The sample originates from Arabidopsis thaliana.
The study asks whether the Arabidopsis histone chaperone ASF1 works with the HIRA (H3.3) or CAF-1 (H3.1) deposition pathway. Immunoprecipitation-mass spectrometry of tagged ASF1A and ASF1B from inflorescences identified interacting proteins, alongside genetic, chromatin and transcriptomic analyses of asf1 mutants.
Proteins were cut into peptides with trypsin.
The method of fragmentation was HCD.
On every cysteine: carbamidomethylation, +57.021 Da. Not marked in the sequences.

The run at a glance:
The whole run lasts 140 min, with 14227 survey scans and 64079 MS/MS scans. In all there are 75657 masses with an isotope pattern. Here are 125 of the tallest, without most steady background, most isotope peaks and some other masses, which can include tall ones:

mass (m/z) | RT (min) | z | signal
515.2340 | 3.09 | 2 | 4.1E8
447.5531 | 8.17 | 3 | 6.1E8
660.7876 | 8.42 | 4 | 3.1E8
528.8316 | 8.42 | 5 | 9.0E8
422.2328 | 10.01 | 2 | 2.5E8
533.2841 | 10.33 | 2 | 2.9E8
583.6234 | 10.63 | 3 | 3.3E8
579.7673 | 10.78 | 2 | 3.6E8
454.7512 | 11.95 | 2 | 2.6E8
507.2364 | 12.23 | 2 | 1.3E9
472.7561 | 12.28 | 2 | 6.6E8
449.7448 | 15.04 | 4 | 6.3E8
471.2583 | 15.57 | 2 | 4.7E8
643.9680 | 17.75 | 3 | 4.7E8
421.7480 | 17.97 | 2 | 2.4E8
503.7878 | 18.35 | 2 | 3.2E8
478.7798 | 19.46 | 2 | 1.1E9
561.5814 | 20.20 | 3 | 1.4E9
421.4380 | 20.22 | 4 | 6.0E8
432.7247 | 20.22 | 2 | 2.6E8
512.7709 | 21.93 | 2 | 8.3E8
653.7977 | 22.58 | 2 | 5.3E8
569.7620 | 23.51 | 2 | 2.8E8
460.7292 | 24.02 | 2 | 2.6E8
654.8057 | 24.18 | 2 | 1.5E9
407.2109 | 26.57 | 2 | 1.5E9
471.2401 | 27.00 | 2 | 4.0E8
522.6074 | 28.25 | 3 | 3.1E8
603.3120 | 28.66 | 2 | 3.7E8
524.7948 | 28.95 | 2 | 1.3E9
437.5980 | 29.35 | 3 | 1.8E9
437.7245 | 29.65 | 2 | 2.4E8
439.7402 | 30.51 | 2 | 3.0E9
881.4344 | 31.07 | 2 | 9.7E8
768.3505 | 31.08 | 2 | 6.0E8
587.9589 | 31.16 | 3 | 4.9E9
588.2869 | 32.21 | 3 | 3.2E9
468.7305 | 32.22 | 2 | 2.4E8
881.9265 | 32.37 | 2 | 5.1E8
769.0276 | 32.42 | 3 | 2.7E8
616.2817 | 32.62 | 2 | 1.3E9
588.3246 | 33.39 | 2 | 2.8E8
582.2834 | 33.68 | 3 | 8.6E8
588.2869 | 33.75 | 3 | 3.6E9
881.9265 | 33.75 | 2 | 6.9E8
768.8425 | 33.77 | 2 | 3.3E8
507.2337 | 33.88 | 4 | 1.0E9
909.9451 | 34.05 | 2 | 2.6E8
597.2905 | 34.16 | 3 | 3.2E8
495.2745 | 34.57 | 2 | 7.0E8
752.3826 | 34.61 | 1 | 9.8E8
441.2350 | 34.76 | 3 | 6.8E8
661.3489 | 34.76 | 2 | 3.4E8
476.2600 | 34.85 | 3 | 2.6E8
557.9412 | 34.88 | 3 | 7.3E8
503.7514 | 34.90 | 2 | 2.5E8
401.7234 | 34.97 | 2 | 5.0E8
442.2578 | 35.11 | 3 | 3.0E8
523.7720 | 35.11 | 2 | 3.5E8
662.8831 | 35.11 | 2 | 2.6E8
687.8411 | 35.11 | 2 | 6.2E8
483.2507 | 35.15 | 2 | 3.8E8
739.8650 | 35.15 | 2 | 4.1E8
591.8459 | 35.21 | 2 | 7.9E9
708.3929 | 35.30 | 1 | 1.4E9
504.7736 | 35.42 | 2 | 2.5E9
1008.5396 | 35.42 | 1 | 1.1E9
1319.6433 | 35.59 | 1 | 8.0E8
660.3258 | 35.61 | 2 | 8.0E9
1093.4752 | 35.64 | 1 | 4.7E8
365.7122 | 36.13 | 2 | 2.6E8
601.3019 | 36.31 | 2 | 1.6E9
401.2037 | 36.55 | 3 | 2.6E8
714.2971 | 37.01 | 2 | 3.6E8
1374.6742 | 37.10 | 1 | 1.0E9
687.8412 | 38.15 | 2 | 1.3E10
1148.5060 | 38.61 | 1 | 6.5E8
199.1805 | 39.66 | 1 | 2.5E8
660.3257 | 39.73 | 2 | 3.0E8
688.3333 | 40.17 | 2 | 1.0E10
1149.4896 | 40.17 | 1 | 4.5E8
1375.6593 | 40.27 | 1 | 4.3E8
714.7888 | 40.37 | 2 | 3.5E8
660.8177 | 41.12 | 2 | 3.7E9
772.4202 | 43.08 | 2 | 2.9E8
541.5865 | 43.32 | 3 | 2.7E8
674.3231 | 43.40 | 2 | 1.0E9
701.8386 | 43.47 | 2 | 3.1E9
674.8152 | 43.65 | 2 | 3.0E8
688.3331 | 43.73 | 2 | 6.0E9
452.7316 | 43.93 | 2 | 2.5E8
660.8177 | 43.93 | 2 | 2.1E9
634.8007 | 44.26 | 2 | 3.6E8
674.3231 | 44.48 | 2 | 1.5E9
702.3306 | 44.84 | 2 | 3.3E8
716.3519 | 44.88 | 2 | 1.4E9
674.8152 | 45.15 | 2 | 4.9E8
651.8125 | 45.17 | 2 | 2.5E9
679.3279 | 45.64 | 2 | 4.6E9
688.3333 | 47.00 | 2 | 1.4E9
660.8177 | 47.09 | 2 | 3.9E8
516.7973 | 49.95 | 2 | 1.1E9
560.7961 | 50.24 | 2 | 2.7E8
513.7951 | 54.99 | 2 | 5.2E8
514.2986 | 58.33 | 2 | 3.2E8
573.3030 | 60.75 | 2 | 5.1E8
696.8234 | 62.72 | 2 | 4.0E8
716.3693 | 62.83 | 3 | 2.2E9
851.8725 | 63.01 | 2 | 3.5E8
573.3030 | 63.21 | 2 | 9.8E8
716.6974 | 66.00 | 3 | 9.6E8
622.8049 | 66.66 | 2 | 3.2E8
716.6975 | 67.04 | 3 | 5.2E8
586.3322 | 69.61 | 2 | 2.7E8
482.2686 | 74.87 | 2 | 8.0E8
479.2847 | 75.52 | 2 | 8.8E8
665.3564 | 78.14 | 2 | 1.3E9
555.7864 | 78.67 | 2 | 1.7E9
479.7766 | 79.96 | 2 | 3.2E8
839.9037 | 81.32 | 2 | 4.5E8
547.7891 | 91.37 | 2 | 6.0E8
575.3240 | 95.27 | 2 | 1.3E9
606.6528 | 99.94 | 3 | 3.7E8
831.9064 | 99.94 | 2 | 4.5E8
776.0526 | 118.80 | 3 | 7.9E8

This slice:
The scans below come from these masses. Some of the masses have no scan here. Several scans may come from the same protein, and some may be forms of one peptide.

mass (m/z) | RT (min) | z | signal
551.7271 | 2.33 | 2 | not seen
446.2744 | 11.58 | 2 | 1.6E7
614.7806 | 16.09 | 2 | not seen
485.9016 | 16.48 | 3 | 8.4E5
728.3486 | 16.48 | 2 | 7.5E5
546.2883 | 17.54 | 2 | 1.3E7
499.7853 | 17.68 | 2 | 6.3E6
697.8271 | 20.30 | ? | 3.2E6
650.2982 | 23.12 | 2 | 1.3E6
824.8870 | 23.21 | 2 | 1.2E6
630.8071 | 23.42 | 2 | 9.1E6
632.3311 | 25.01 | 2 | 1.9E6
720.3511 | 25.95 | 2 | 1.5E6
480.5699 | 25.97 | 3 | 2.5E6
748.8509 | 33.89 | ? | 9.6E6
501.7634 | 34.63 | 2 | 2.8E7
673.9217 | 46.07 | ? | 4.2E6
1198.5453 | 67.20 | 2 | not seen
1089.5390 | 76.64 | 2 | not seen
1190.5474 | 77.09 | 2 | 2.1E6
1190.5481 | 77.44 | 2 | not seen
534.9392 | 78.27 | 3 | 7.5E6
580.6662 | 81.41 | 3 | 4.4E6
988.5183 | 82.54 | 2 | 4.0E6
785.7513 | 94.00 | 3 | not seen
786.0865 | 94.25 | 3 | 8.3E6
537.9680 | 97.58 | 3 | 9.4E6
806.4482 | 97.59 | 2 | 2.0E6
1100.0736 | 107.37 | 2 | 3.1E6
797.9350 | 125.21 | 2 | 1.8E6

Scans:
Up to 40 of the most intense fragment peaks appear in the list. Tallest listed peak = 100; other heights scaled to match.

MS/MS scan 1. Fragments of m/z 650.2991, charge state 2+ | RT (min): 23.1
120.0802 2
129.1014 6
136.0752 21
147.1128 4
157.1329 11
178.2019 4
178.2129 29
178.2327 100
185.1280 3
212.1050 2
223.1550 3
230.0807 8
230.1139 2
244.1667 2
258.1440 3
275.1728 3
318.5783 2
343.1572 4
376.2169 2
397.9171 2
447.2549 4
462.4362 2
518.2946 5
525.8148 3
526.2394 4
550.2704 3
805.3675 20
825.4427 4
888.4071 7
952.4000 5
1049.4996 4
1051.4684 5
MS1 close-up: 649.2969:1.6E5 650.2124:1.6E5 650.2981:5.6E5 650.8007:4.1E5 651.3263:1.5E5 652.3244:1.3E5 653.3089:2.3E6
Fragment matches:
147.1128 y1
275.1728 y2
376.2169 y3
447.2549 y4
518.2946 y5
805.3675 y8
952.4000 y9
185.1280 b2
129.1014 y1-H2O
258.1440 y2-NH3
888.4071 y9-CH4SO
1051.4684 y10-CH4SO
157.1329 a2
136.0752 imm Y
Top candidate: ALYM[Oxidation]GDDAATQK [very strong, 99%]
Source protein: hypothetical protein (At3g13940, A0A7G2EPU5)

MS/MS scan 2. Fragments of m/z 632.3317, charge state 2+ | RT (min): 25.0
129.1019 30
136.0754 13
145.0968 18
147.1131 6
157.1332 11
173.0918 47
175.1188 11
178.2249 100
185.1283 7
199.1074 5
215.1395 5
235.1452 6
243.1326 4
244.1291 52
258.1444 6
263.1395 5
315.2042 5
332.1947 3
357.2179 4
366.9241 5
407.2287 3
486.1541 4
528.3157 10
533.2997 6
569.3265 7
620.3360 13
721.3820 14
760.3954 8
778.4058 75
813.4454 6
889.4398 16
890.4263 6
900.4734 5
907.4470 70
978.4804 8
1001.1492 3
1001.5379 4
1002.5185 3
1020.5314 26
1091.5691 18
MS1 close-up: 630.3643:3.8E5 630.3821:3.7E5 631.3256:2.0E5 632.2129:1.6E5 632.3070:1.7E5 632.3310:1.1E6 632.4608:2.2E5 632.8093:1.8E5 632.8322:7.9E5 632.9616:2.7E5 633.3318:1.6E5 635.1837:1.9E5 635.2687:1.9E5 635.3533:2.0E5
Fragment matches:
175.1188 y1
533.2997 y5
620.3360 y6
721.3820 y7
778.4058 y8
907.4470 y9
1020.5314 y10
1091.5691 y11
173.0918 b2
244.1291 b3
760.3954 y8-H2O
889.4398 y9-H2O
890.4263 y9-NH3
1002.5185 y10-H2O
145.0968 a2
157.1332 int AL-CO
185.1283 int AL
215.1395 int LE-CO
243.1326 int LE
Top candidate: TAALEGTSSTVAR [very strong, 99%]
Source protein: hypothetical protein (At3g13940, A0A7G2EPU5)

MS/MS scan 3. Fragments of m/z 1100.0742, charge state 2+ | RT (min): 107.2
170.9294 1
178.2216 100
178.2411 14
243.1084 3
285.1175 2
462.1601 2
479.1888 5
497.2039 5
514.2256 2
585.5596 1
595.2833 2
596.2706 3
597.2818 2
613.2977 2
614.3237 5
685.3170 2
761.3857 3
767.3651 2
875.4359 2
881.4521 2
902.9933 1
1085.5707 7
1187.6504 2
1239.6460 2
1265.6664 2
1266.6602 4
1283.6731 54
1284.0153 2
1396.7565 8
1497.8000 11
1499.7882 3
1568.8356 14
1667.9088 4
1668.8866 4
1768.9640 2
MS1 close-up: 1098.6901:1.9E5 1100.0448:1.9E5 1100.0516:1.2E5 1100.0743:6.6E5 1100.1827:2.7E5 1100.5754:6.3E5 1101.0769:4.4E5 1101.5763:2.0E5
Fragment matches:
614.3237 y5
761.3857 y6
875.4359 y7
1085.5707 y9
1283.6731 y11
1396.7565 y12
1497.8000 y13
1568.8356 y14
1667.9088 y15
1768.9640 y16
243.1084 b2
1265.6664 y11-H2O
514.2256 b5-H2O
613.2977 b6-H2O
685.3170 b7-NH3
Top candidate: QNSTTVATLPTPLNFPEVNR [very strong, 99%]
Source protein: hypothetical protein (At3g13940, A0A7G2EPU5)

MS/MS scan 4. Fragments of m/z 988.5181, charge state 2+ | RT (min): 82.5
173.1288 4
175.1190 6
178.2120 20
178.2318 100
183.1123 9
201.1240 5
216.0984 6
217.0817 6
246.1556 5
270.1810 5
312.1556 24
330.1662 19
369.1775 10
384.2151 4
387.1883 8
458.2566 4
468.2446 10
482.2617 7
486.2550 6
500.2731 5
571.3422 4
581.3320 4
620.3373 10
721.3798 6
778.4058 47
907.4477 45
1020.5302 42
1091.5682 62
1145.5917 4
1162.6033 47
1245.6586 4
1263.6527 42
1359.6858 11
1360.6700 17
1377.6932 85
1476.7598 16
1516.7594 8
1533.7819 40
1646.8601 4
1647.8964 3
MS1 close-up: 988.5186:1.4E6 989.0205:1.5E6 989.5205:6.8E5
Against scan 2, the neutral mass is about 712.37 Da heavier. Recurring here: scan 2's y1, y6, y7, y8, y9, y10 and y11.
Fragment matches:
175.1190 y1
246.1556 y2
620.3373 y6
721.3798 y7
778.4058 y8
907.4477 y9
1020.5302 y10
1091.5682 y11
1162.6033 y12
1263.6527 y13
1377.6932 y14
1476.7598 y15
1533.7819 y16
1646.8601 y17
201.1240 b2
330.1662 b3
500.2731 b5
1359.6858 y14-H2O
1360.6700 y14-NH3
1516.7594 y16-NH3
183.1123 b2-H2O
312.1556 b3-H2O
482.2617 b5-H2O
581.3320 b6-H2O
173.1288 a2
216.0984 int NT
217.0817 int SE
270.1810 int LGV
387.1883 int SELG
Top candidate: LSELGVNTAALEGTSSTVAR [very strong, 99%]
Source protein: hypothetical protein (At3g13940, A0A7G2EPU5)

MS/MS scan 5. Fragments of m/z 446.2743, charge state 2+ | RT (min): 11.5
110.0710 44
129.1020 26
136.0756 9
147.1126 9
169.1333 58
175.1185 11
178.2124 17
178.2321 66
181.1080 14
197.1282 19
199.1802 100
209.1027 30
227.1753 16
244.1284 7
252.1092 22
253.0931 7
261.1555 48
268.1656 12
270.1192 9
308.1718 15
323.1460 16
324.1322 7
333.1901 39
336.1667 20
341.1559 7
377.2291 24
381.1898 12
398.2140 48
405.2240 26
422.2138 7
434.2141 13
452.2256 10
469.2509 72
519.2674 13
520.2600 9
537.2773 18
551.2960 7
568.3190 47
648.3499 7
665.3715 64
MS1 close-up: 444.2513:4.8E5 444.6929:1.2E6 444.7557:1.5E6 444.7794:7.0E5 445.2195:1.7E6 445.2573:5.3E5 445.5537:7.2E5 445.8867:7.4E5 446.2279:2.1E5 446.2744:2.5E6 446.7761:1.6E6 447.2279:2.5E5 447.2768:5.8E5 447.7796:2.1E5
Fragment matches:
147.1126 y1
261.1555 y2
398.2140 y3
469.2509 y4
568.3190 y5
665.3715 y6
333.1901 y6^2
227.1753 b2
129.1020 y1-H2O
244.1284 y2-NH3
381.1898 y3-NH3
452.2256 y4-NH3
551.2960 y5-NH3
648.3499 y6-NH3
199.1802 a2
169.1333 int PV-CO
181.1080 int AH-CO
197.1282 int PV
209.1027 int AH
252.1092 int HN
268.1656 int PVA
308.1718 int VAH
323.1460 int AHN
405.2240 int PVAH
422.2138 int VAHN
519.2674 int PVAHN
110.0710 imm H
Top candidate: ILPVAHNK [very strong, 99%]
Source protein: hypothetical protein (At3g13940, A0A7G2EPU5)

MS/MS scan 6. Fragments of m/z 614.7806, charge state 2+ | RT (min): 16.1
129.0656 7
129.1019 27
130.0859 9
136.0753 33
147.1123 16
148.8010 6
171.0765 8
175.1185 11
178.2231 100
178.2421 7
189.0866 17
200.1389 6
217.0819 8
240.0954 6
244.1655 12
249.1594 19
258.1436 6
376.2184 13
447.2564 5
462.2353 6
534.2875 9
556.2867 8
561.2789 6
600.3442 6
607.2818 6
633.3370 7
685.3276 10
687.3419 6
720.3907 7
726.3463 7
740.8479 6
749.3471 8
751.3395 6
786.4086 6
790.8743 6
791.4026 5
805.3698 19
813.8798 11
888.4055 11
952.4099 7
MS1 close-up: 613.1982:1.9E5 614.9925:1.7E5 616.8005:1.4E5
Compared with scan 1, the neutral mass is about 71.04 Da lighter. Recurring here: scan 1's y1, y3, y4, y8 and y9.
Fragment matches:
147.1123 y1
376.2184 y3
447.2564 y4
805.3698 y8
952.4099 y9
129.1019 y1-H2O
130.0859 y1-NH3
258.1436 y2-NH3
888.4055 y9-CH4SO
249.1594 a2
136.0753 imm Y
Top candidate: LYM[Oxidation]GDDAATQK [very strong, 99%]
Source protein: hypothetical protein (At3g13940, A0A7G2EPU5)

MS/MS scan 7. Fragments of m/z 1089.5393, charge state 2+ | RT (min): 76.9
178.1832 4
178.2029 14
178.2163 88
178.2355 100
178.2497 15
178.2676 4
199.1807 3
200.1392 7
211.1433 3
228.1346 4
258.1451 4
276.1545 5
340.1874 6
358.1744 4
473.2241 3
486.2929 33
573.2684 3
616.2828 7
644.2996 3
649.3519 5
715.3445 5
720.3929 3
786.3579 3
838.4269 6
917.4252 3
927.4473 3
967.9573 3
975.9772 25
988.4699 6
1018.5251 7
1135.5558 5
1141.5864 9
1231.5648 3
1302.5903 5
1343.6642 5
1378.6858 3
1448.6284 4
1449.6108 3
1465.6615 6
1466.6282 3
Fragment matches:
276.1545 y2
486.2929 y4
649.3519 y5
720.3929 y6
1135.5558 y10
1378.6858 y13
927.4473 y17^2
975.9772 y18^2
228.1346 b2
258.1451 y2-H2O
200.1392 a2
340.1874 int PLE
358.1744 int PPY
573.2684 int PPYNT
644.2996 int PPYNTA
Top candidate: NIPPYNTAATTANEAYPLEK [strong, 90%]
Source protein: hypothetical protein (At3g13940, A0A7G2EPU5)

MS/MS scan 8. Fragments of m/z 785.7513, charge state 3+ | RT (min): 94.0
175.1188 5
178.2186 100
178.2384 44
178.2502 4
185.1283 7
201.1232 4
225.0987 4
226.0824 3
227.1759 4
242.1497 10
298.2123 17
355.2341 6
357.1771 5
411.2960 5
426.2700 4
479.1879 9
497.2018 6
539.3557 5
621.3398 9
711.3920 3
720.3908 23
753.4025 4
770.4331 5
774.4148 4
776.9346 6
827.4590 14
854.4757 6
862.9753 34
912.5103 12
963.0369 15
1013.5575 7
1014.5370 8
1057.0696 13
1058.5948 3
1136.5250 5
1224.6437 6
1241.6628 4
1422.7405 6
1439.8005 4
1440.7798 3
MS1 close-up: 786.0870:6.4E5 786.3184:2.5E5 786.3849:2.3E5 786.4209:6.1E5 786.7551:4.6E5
Fragment matches:
175.1188 y1
770.4331 y6
1241.6628 y10
621.3398 y10^2
720.3908 y12^2
776.9346 y13^2
827.4590 y14^2
862.9753 y15^2
912.5103 y16^2
963.0369 y17^2
1013.5575 y18^2
1057.0696 y19^2
753.4025 y6-NH3
1224.6437 y10-NH3
1422.7405 y12-NH3
711.3920 y12-H2O^2
225.0987 b2-H2O
226.0824 b2-NH3
201.1232 int TV
Top candidate: QNSTTVATLPTPLNFPEVNRR [very strong, 99%]
Source protein: hypothetical protein (At3g13940, A0A7G2EPU5)

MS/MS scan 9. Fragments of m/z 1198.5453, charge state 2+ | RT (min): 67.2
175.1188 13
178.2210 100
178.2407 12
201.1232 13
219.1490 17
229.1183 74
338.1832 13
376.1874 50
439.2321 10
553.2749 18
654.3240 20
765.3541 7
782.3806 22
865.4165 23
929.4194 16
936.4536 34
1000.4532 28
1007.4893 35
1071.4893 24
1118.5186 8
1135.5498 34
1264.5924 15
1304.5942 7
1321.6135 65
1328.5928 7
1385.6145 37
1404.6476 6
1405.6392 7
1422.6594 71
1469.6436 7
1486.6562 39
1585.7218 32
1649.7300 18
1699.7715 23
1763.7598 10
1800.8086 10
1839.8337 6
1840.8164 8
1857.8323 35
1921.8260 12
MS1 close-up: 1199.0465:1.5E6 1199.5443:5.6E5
Fragment matches:
175.1188 y1
338.1832 y2
439.2321 y3
553.2749 y4
654.3240 y5
782.3806 y6
929.4194 y7
1000.4532 y8
1071.4893 y9
1328.5928 y11
1385.6145 y12
1486.6562 y13
1649.7300 y14
1763.7598 y15
1921.8260 y17
229.1183 b2
376.1874 b3
765.3541 y6-NH3
865.4165 y7-CH4SO
936.4536 y8-CH4SO
1007.4893 y9-CH4SO
1135.5498 y10-CH4SO
1264.5924 y11-CH4SO
1321.6135 y12-CH4SO
1422.6594 y13-CH4SO
1469.6436 y13-NH3
1585.7218 y14-CH4SO
1699.7715 y15-CH4SO
1800.8086 y16-CH4SO
1857.8323 y17-CH4SO
201.1232 a2
Top candidate: VEFVGTNYTGEQAAM[Oxidation]QTNTYR [very strong, 99%]
Source protein: hypothetical protein (At3g13940, A0A7G2EPU5)

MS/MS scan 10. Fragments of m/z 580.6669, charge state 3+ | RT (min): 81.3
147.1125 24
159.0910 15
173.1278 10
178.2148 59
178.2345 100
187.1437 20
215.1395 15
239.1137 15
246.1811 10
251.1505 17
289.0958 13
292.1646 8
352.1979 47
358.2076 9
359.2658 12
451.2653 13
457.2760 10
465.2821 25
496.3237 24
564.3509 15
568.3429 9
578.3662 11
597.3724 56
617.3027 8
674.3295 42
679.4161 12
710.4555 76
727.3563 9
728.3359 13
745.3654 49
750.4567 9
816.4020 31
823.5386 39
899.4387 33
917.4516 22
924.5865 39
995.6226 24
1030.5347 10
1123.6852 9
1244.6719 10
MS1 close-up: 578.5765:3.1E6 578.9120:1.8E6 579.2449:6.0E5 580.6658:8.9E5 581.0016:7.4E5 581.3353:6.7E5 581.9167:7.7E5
Fragment matches:
147.1125 y1
246.1811 y2
359.2658 y3
496.3237 y4
597.3724 y5
710.4555 y6
823.5386 y7
924.5865 y8
995.6226 y9
1123.6852 y11
358.2076 b3
457.2760 b4
617.3027 b5
674.3295 b6
745.3654 b7
816.4020 b8
917.4516 b9
1030.5347 b10
1244.6719 b12
727.3563 b7-H2O
728.3359 b7-NH3
899.4387 b9-H2O
187.1437 int TL-CO
215.1395 int TL
239.1137 int TH
251.1505 int HL
289.0958 int CGA
352.1979 int LTH
451.2653 int THLV
465.2821 int LLTH
Top candidate: KQTVCGAATLLTHLVK [very strong, 99%]
Source protein: hypothetical protein (At3g13940, A0A7G2EPU5)

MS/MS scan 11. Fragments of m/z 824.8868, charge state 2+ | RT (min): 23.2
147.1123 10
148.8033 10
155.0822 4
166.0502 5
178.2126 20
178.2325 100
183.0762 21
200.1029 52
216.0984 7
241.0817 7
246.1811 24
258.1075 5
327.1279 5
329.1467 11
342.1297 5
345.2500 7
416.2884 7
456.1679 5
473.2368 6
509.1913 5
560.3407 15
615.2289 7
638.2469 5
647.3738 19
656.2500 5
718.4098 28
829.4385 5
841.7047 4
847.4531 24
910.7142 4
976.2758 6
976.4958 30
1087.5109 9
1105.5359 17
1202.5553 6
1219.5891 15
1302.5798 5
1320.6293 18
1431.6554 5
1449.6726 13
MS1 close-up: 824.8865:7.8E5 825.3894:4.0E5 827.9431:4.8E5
Fragment matches:
147.1123 y1
246.1811 y2
345.2500 y3
416.2884 y4
560.3407 y6
647.3738 y7
718.4098 y8
847.4531 y9
976.4958 y10
1105.5359 y11
1219.5891 y12
1320.6293 y13
1449.6726 y14
200.1029 b2
329.1467 b3
829.4385 y9-H2O
1202.5553 y12-NH3
1431.6554 y14-H2O
183.0762 b2-NH3
656.2500 b6-NH3
216.0984 int TN
258.1075 int QE
Top candidate: AQETNEEEASGSAVVK [very strong, 99%]
Source protein: hypothetical protein (At3g13940, A0A7G2EPU5)

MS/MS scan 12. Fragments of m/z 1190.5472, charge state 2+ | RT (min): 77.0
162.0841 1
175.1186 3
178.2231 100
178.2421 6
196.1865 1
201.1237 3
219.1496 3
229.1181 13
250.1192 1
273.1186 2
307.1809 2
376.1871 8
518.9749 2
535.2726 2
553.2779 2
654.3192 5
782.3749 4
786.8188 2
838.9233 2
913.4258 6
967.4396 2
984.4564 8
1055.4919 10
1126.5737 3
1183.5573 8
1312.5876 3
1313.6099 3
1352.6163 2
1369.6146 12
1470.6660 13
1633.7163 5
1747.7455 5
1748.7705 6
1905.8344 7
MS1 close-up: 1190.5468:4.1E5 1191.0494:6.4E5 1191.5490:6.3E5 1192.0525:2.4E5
Relative to scan 9, the neutral mass is about 16.00 Da lighter. The peaks in common include that scan's b2, b3, y1, y4, y5 and y6. Shifted by that mass: scan 9's y7 to 913.4258, y8 to 984.4564, y9 to 1055.4919, y11 to 1312.5876, y12 to 1369.6146.
Fragment matches:
175.1186 y1
553.2779 y4
654.3192 y5
782.3749 y6
913.4258 y7
984.4564 y8
1055.4919 y9
1183.5573 y10
1312.5876 y11
1369.6146 y12
1470.6660 y13
1633.7163 y14
1747.7455 y15
1905.8344 y17
229.1181 b2
376.1871 b3
967.4396 y8-NH3
201.1237 a2
273.1186 int GTN
Top candidate: VEFVGTNYTGEQAAMQTNTYR [very strong, 99%]
Source protein: hypothetical protein (At3g13940, A0A7G2EPU5)

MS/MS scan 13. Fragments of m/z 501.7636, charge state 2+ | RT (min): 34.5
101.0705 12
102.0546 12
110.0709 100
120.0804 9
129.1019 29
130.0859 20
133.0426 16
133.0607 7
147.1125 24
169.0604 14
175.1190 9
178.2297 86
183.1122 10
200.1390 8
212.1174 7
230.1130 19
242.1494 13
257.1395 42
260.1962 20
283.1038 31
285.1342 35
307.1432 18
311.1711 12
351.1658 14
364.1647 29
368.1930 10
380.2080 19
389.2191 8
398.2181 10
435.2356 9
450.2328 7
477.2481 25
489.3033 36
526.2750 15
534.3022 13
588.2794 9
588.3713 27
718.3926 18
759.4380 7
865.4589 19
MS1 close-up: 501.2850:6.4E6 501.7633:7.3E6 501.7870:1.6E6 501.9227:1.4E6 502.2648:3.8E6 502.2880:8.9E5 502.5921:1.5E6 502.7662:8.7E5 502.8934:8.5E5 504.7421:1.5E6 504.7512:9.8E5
Fragment matches:
147.1125 y1
307.1432 y2
364.1647 y3
477.2481 y4
718.3926 y6
865.4589 y7
285.1342 b2
398.2181 b3
526.2750 b4
129.1019 y1-H2O
130.0859 y1-NH3
588.2794 y5-NH3
380.2080 b3-H2O
257.1395 a2
242.1494 int LQ
389.2191 int FLQ
101.0705 imm Q
110.0709 imm H
120.0804 imm F
133.0426 imm C(cam)
Top candidate: HFLQLGCK [very strong, 99%]
Source protein: hypothetical protein (At3g13940, A0A7G2EPU5)

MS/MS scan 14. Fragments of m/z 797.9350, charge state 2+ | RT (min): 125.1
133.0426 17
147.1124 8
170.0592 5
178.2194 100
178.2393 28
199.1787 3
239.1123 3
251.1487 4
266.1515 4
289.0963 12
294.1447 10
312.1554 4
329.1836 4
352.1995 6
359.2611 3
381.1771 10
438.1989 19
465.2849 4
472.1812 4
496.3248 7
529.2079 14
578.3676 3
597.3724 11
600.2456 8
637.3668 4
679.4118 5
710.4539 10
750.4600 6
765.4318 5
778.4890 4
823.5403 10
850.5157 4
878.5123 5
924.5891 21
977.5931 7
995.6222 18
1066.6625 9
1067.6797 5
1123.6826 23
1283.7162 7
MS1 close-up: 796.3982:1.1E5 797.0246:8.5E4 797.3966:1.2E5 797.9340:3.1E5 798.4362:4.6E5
Compared with scan 10, this peptide measures about 145.12 Da lighter. Shared peaks include scan 10's y3, y4, y5, y6, y7, y8, y9 and y11. Moved by the same mass: scan 10's b4 to 312.1554 (b3 here), b5 to 472.1812 (b4 here), b6 to 529.2079 (b5 here), b7 to 600.2456 (b6 here).
Fragment matches:
147.1124 y1
359.2611 y3
496.3248 y4
597.3724 y5
710.4539 y6
823.5403 y7
924.5891 y8
995.6222 y9
1066.6625 y10
1123.6826 y11
1283.7162 y12
312.1554 b3
472.1812 b4
529.2079 b5
600.2456 b6
294.1447 b3-H2O
289.0963 int CGA
352.1995 int LTH
465.2849 int LLTH
133.0426 imm C(cam)
Top candidate: [Gln->pyro-Glu]-QTVCGAATLLTHLVK [very strong, 99%]
Source protein: hypothetical protein (At3g13940, A0A7G2EPU5)

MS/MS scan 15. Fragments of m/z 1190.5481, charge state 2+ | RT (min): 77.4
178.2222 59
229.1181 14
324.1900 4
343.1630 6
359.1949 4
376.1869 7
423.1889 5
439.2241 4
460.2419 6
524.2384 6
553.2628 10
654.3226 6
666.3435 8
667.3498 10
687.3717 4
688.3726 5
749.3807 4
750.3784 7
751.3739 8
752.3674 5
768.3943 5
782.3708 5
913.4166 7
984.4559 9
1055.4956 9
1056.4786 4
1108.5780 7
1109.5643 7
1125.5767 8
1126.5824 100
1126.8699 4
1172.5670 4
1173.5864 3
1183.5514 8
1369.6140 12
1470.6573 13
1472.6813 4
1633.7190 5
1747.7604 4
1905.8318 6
The same precursor as scan 12 and at about the same time. The peaks in common include scan 12's y8, y9, y10, y12, y13, y14, y15 and y17.
Fragment matches:
439.2241 y3
553.2628 y4
654.3226 y5
782.3708 y6
913.4166 y7
984.4559 y8
1055.4956 y9
1183.5514 y10
1369.6140 y12
1470.6573 y13
1633.7190 y14
1747.7604 y15
1905.8318 y17
229.1181 b2
376.1869 b3
Top candidate: VEFVGTNYTGEQAAMQTNTYR [very strong, 99%]
Source protein: hypothetical protein (At3g13940, A0A7G2EPU5)

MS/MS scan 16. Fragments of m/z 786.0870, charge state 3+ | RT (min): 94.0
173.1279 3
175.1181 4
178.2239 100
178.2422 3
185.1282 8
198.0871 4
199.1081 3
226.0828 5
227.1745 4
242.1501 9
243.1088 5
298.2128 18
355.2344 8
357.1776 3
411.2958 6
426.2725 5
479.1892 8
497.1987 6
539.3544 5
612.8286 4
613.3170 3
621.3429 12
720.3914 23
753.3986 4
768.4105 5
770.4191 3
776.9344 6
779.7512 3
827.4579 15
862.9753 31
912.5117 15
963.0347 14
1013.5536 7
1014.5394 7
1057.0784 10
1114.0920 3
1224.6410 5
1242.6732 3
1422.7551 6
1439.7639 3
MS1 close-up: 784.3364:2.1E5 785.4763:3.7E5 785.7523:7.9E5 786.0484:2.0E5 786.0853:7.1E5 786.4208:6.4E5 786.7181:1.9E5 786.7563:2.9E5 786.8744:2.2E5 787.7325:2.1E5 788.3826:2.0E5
Fragment matches:
175.1181 y1
770.4191 y6
621.3429 y10^2
1439.7639 y12
720.3914 y12^2
776.9344 y13^2
827.4579 y14^2
862.9753 y15^2
912.5117 y16^2
963.0347 y17^2
1013.5536 y18^2
1057.0784 y19^2
1114.0920 y20^2
243.1088 b2
753.3986 y6-NH3
1224.6410 y10-NH3
612.8286 y10-NH3^2
1422.7551 y12-NH3
768.4105 y13-NH3^2
226.0828 b2-NH3
779.7512 p-H2O^3
199.1081 int PT
Top candidate: QNSTTVATLPTPLNFPEVNRR picked at isotope +1 [very strong, 99%]
Source protein: hypothetical protein (At3g13940, A0A7G2EPU5)

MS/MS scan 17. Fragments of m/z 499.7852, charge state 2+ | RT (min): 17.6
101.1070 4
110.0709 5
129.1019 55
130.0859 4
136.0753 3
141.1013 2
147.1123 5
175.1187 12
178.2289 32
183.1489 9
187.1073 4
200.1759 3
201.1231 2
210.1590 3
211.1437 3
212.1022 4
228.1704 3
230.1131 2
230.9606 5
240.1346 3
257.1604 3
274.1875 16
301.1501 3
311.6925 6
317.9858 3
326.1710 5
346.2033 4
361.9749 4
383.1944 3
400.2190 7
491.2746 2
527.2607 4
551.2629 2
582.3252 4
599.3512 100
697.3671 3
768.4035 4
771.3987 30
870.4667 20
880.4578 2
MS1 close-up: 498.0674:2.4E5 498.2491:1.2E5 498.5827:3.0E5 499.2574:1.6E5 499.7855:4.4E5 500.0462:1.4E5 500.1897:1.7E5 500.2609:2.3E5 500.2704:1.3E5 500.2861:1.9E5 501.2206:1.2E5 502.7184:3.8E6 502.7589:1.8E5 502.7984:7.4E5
Fragment matches:
175.1187 y1
274.1875 y2
599.3512 y5
771.3987 y7
870.4667 y8
228.1704 b2
400.2190 b4
257.1604 y2-NH3
582.3252 y5-NH3
210.1590 b2-H2O
211.1437 b2-NH3
383.1944 b4-NH3
240.1346 b5-H2O^2
101.1070 a1
200.1759 a2
491.2746 p-NH3^2
326.1710 int PVE
Top candidate: KVGDPVEVR [very strong, 99%]
Source protein: Heat shock 70 kDa protein 14 (HSP70-14, Q9S7C0) (or a close relative)

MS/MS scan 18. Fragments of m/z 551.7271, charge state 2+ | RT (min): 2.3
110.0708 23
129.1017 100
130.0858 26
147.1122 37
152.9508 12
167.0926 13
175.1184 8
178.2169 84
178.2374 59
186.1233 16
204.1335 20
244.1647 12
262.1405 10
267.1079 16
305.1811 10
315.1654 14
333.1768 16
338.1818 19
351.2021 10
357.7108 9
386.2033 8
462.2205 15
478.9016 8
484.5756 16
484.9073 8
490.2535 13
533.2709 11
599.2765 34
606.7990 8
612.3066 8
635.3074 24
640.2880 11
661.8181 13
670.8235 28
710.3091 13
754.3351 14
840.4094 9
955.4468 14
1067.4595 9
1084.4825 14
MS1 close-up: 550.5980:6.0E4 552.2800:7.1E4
Fragment matches:
147.1122 y1
305.1811 y3
640.2880 y6
754.3351 y7
129.1017 y1-H2O
130.0858 y1-NH3
Top candidate: NSM[Oxidation]NGYDSAK [strong, 90%]
Source protein: hypothetical protein (At3g13940, A0A7G2EPU5)

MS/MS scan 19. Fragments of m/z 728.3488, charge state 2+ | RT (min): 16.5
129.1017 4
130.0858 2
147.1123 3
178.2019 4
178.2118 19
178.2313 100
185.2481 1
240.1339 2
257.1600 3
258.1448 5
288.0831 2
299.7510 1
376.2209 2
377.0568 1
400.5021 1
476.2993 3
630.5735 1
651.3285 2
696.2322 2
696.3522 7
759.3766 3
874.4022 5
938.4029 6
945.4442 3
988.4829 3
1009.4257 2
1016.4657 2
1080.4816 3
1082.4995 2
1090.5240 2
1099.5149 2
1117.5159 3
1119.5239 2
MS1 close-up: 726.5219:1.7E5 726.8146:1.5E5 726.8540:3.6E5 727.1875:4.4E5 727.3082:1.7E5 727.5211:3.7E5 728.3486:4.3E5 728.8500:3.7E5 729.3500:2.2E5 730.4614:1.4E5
Fragment matches:
147.1123 y1
376.2209 y3
651.3285 b5
938.4029 b8
1009.4257 b9
1080.4816 b10
129.1017 y1-H2O
130.0858 y1-NH3
257.1600 y2-H2O
258.1448 y2-NH3
759.3766 b7-CH4SO
874.4022 b8-CH4SO
945.4442 b9-CH4SO
696.3522 p-CH4SO^2
Top candidate: RALYM[Oxidation]GDDAATQK [strong, 90%]
Source protein: hypothetical protein (At3g13940, A0A7G2EPU5)

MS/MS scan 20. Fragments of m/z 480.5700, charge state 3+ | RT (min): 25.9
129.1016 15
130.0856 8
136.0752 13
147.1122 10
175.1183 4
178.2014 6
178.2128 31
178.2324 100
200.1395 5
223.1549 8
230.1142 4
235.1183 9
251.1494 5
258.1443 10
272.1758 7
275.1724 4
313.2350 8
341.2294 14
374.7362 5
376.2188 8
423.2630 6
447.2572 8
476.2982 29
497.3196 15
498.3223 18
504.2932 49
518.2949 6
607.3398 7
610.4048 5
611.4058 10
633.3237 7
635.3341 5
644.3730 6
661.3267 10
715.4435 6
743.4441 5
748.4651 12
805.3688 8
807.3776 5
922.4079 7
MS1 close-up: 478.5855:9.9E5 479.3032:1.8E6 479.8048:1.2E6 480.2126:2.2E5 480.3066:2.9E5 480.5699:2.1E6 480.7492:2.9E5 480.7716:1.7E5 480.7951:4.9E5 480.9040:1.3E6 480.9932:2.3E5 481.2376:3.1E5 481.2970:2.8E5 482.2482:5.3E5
Compared with scan 19, this peptide measures about 15.99 Da lighter. The peaks in common include that scan's y1 and y3. Moved by the same mass: that scan's b5 to 635.3341, b8 to 922.4079.
Fragment matches:
147.1122 y1
275.1724 y2
376.2188 y3
447.2572 y4
518.2949 y5
633.3237 y6
805.3688 y8
341.2294 b3
504.2932 b4
635.3341 b5
807.3776 b7
922.4079 b8
129.1016 y1-H2O
130.0856 y1-NH3
258.1443 y2-NH3
313.2350 a3
476.2982 a4
607.3398 a5
136.0752 imm Y
Top candidate: RALYMGDDAATQK [very strong, 99%]
Source protein: hypothetical protein (At3g13940, A0A7G2EPU5)

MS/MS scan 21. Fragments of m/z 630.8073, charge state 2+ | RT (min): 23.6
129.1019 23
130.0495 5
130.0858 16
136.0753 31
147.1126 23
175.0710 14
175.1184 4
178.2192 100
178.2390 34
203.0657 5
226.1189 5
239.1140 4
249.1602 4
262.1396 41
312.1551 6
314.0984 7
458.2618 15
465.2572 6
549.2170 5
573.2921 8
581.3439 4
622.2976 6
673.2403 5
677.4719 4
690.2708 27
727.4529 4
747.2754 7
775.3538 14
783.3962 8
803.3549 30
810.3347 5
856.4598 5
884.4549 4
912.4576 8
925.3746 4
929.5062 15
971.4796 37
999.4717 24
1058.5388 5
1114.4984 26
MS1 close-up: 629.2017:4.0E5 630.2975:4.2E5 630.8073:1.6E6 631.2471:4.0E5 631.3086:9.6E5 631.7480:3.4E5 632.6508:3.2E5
Fragment matches:
147.1126 y1
262.1396 y2
458.2618 y4
727.4529 y6
929.5062 y8
465.2572 y8^2
1058.5388 y9
573.2921 y10^2
203.0657 b2
690.2708 b6
803.3549 b7
999.4717 b9
1114.4984 b10
129.1019 y1-H2O
130.0858 y1-NH3
314.0984 b3-H2O
673.2403 b6-NH3
175.0710 a2
775.3538 a7
971.4796 a9
622.2976 p-NH3^2
312.1551 int PVD
Top candidate: DSESDRIPVDK [very strong, 99%]
Source protein: hypothetical protein (At3g13940, A0A7G2EPU5)

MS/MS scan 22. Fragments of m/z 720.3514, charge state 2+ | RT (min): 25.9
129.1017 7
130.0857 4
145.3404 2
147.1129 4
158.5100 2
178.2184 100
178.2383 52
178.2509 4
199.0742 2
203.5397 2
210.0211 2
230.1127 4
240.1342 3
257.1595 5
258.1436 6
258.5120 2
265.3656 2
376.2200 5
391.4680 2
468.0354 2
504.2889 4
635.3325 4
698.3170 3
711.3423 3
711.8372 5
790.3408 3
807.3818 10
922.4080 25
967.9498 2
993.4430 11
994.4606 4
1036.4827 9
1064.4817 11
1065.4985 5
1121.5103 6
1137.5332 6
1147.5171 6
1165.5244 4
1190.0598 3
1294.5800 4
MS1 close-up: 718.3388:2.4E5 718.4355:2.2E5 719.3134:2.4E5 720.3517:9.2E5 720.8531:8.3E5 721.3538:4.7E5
Same neutral mass as scan 20, in a different charge state and at about the same time. The peaks in common include that scan's b4, b5, b7, b8, y1 and y3.
Fragment matches:
147.1129 y1
376.2200 y3
504.2889 b4
635.3325 b5
807.3818 b7
922.4080 b8
993.4430 b9
1064.4817 b10
1165.5244 b11
129.1017 y1-H2O
130.0857 y1-NH3
257.1595 y2-H2O
258.1436 y2-NH3
1147.5171 b11-H2O
1036.4827 a10
1137.5332 a11
711.3423 p-H2O^2
711.8372 p-NH3^2
Top candidate: RALYMGDDAATQK [very strong, 99%]
Source protein: hypothetical protein (At3g13940, A0A7G2EPU5)

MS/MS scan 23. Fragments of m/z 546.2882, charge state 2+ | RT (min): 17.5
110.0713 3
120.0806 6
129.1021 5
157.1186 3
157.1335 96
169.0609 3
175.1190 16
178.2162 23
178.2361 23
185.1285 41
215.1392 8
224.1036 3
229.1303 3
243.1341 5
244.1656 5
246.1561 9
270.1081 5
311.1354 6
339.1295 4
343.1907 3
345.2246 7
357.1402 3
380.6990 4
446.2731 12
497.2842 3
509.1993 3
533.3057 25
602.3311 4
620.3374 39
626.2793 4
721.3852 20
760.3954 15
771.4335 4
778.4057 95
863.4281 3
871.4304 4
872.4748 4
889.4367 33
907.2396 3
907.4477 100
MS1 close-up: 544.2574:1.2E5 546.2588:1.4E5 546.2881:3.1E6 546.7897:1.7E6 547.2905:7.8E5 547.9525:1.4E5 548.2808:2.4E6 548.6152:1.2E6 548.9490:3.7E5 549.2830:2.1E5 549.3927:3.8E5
Relative to scan 2, the neutral mass is about 172.09 Da lighter. The peaks in common include that scan's y1, y5, y6, y7, y8 and y9.
Fragment matches:
175.1190 y1
246.1561 y2
345.2246 y3
446.2731 y4
533.3057 y5
620.3374 y6
721.3852 y7
778.4057 y8
907.4477 y9
185.1285 b2
229.1303 y2-NH3
602.3311 y6-H2O
760.3954 y8-H2O
380.6990 y8-H2O^2
889.4367 y9-H2O
157.1335 a2
215.1392 int LE-CO
243.1341 int LE
Top candidate: ALEGTSSTVAR [very strong, 99%]
Source protein: hypothetical protein (At3g13940, A0A7G2EPU5)

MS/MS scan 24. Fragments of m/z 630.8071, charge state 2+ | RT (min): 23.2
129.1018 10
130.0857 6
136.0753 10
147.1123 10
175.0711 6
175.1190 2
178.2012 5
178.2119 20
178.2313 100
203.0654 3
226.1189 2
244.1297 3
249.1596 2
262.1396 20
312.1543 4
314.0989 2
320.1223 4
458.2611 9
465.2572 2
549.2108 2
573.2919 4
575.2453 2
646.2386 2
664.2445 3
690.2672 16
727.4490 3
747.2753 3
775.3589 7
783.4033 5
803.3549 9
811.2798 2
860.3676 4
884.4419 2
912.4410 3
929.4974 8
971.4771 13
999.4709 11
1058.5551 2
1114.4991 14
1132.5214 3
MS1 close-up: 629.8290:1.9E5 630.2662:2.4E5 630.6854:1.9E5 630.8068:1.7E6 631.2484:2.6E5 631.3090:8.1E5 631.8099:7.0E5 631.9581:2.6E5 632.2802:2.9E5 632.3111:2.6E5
The same precursor as scan 21 and at about the same time. The peaks in common include scan 21's y1, y2, y4, y6, y8, y8^2, y9 and y10^2.
Fragment matches:
147.1123 y1
262.1396 y2
458.2611 y4
727.4490 y6
929.4974 y8
465.2572 y8^2
1058.5551 y9
573.2919 y10^2
203.0654 b2
690.2672 b6
803.3549 b7
999.4709 b9
1114.4991 b10
129.1018 y1-H2O
130.0857 y1-NH3
244.1297 y2-H2O
314.0989 b3-H2O
175.0711 a2
775.3589 a7
971.4771 a9
312.1543 int PVD
Top candidate: DSESDRIPVDK [very strong, 99%]
Source protein: hypothetical protein (At3g13940, A0A7G2EPU5)

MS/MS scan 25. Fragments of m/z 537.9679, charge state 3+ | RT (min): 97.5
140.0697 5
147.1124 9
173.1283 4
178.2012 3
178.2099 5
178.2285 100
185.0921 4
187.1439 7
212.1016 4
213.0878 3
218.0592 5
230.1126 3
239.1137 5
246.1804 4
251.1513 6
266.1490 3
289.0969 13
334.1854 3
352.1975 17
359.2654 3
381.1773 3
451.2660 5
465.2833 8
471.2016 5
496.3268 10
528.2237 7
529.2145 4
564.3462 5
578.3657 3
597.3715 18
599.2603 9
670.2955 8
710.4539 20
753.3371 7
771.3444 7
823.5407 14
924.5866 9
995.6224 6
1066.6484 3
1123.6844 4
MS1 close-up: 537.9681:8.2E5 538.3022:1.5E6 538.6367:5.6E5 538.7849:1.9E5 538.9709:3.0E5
Against scan 14, this peptide measures about 17.03 Da heavier. Recurring here: that scan's y4, y5, y6, y7, y8, y9, y10 and y11.
Fragment matches:
147.1124 y1
246.1804 y2
359.2654 y3
496.3268 y4
597.3715 y5
710.4539 y6
823.5407 y7
924.5866 y8
995.6224 y9
1066.6484 y10
1123.6844 y11
230.1126 b2
212.1016 b2-H2O
213.0878 b2-NH3
471.2016 b4-H2O
528.2237 b5-H2O
599.2603 b6-H2O
670.2955 b7-H2O
771.3444 b8-H2O
218.0592 int CG
239.1137 int TH
251.1513 int HL
289.0969 int CGA
334.1854 int LTH-H2O
352.1975 int LTH
451.2660 int THLV
465.2833 int LLTH
Top candidate: QTVCGAATLLTHLVK [very strong, 99%]
Source protein: hypothetical protein (At3g13940, A0A7G2EPU5)

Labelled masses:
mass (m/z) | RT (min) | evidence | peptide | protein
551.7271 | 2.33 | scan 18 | NSM[Oxidation]NGYDSAK | hypothetical protein (A0A7G2EPU5)
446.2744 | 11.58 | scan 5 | ILPVAHNK | hypothetical protein (A0A7G2EPU5)
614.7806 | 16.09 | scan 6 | LYM[Oxidation]GDDAATQK | hypothetical protein (A0A7G2EPU5)
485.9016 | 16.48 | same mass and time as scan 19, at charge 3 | RALYM[Oxidation]GDDAATQK | hypothetical protein (A0A7G2EPU5)
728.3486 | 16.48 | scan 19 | RALYM[Oxidation]GDDAATQK | hypothetical protein (A0A7G2EPU5)
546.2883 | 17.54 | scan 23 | ALEGTSSTVAR | hypothetical protein (A0A7G2EPU5)
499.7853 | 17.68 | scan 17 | KVGDPVEVR | HSP70-14 (or a close relative)
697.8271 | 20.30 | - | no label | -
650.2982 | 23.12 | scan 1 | ALYM[Oxidation]GDDAATQK | hypothetical protein (A0A7G2EPU5)
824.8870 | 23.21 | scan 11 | AQETNEEEASGSAVVK | hypothetical protein (A0A7G2EPU5)
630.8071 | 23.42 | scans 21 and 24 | DSESDRIPVDK | hypothetical protein (A0A7G2EPU5)
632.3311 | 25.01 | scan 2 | TAALEGTSSTVAR | hypothetical protein (A0A7G2EPU5)
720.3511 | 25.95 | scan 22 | RALYMGDDAATQK | hypothetical protein (A0A7G2EPU5)
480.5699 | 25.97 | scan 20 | RALYMGDDAATQK | hypothetical protein (A0A7G2EPU5)
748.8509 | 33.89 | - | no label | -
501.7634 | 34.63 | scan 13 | HFLQLGCK | hypothetical protein (A0A7G2EPU5)
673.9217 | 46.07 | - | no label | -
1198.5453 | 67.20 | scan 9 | VEFVGTNYTGEQAAM[Oxidation]QTNTYR | hypothetical protein (A0A7G2EPU5)
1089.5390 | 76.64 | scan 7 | NIPPYNTAATTANEAYPLEK | hypothetical protein (A0A7G2EPU5)
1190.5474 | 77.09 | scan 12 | VEFVGTNYTGEQAAMQTNTYR | hypothetical protein (A0A7G2EPU5)
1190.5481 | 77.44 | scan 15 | VEFVGTNYTGEQAAMQTNTYR | hypothetical protein (A0A7G2EPU5)
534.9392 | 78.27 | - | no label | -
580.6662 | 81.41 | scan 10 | KQTVCGAATLLTHLVK | hypothetical protein (A0A7G2EPU5)
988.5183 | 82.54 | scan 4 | LSELGVNTAALEGTSSTVAR | hypothetical protein (A0A7G2EPU5)
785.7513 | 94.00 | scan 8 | QNSTTVATLPTPLNFPEVNRR | hypothetical protein (A0A7G2EPU5)
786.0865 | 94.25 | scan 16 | QNSTTVATLPTPLNFPEVNRR picked at isotope +1 | hypothetical protein (A0A7G2EPU5)
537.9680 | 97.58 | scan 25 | QTVCGAATLLTHLVK | hypothetical protein (A0A7G2EPU5)
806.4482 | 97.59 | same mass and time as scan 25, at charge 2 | QTVCGAATLLTHLVK | hypothetical protein (A0A7G2EPU5)
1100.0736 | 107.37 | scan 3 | QNSTTVATLPTPLNFPEVNR | hypothetical protein (A0A7G2EPU5)
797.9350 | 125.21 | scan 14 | [Gln->pyro-Glu]-QTVCGAATLLTHLVK | hypothetical protein (A0A7G2EPU5)

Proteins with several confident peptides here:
- Scans 1, 2, 3, 4, 5, 6, 7, 8, 9, 10, 11, 12, 13, 14, 15, 16, 18, 19, 20, 21, 22, 23, 24 and 25: 17 peptides of hypothetical protein (At3g13940, A0A7G2EPU5). These scans cover residues 114-134, 147-154, 164-179, 205-217, 223-262, 310-325, 330-339, 357-367, 406-413 and 417-437 of its 442 residues.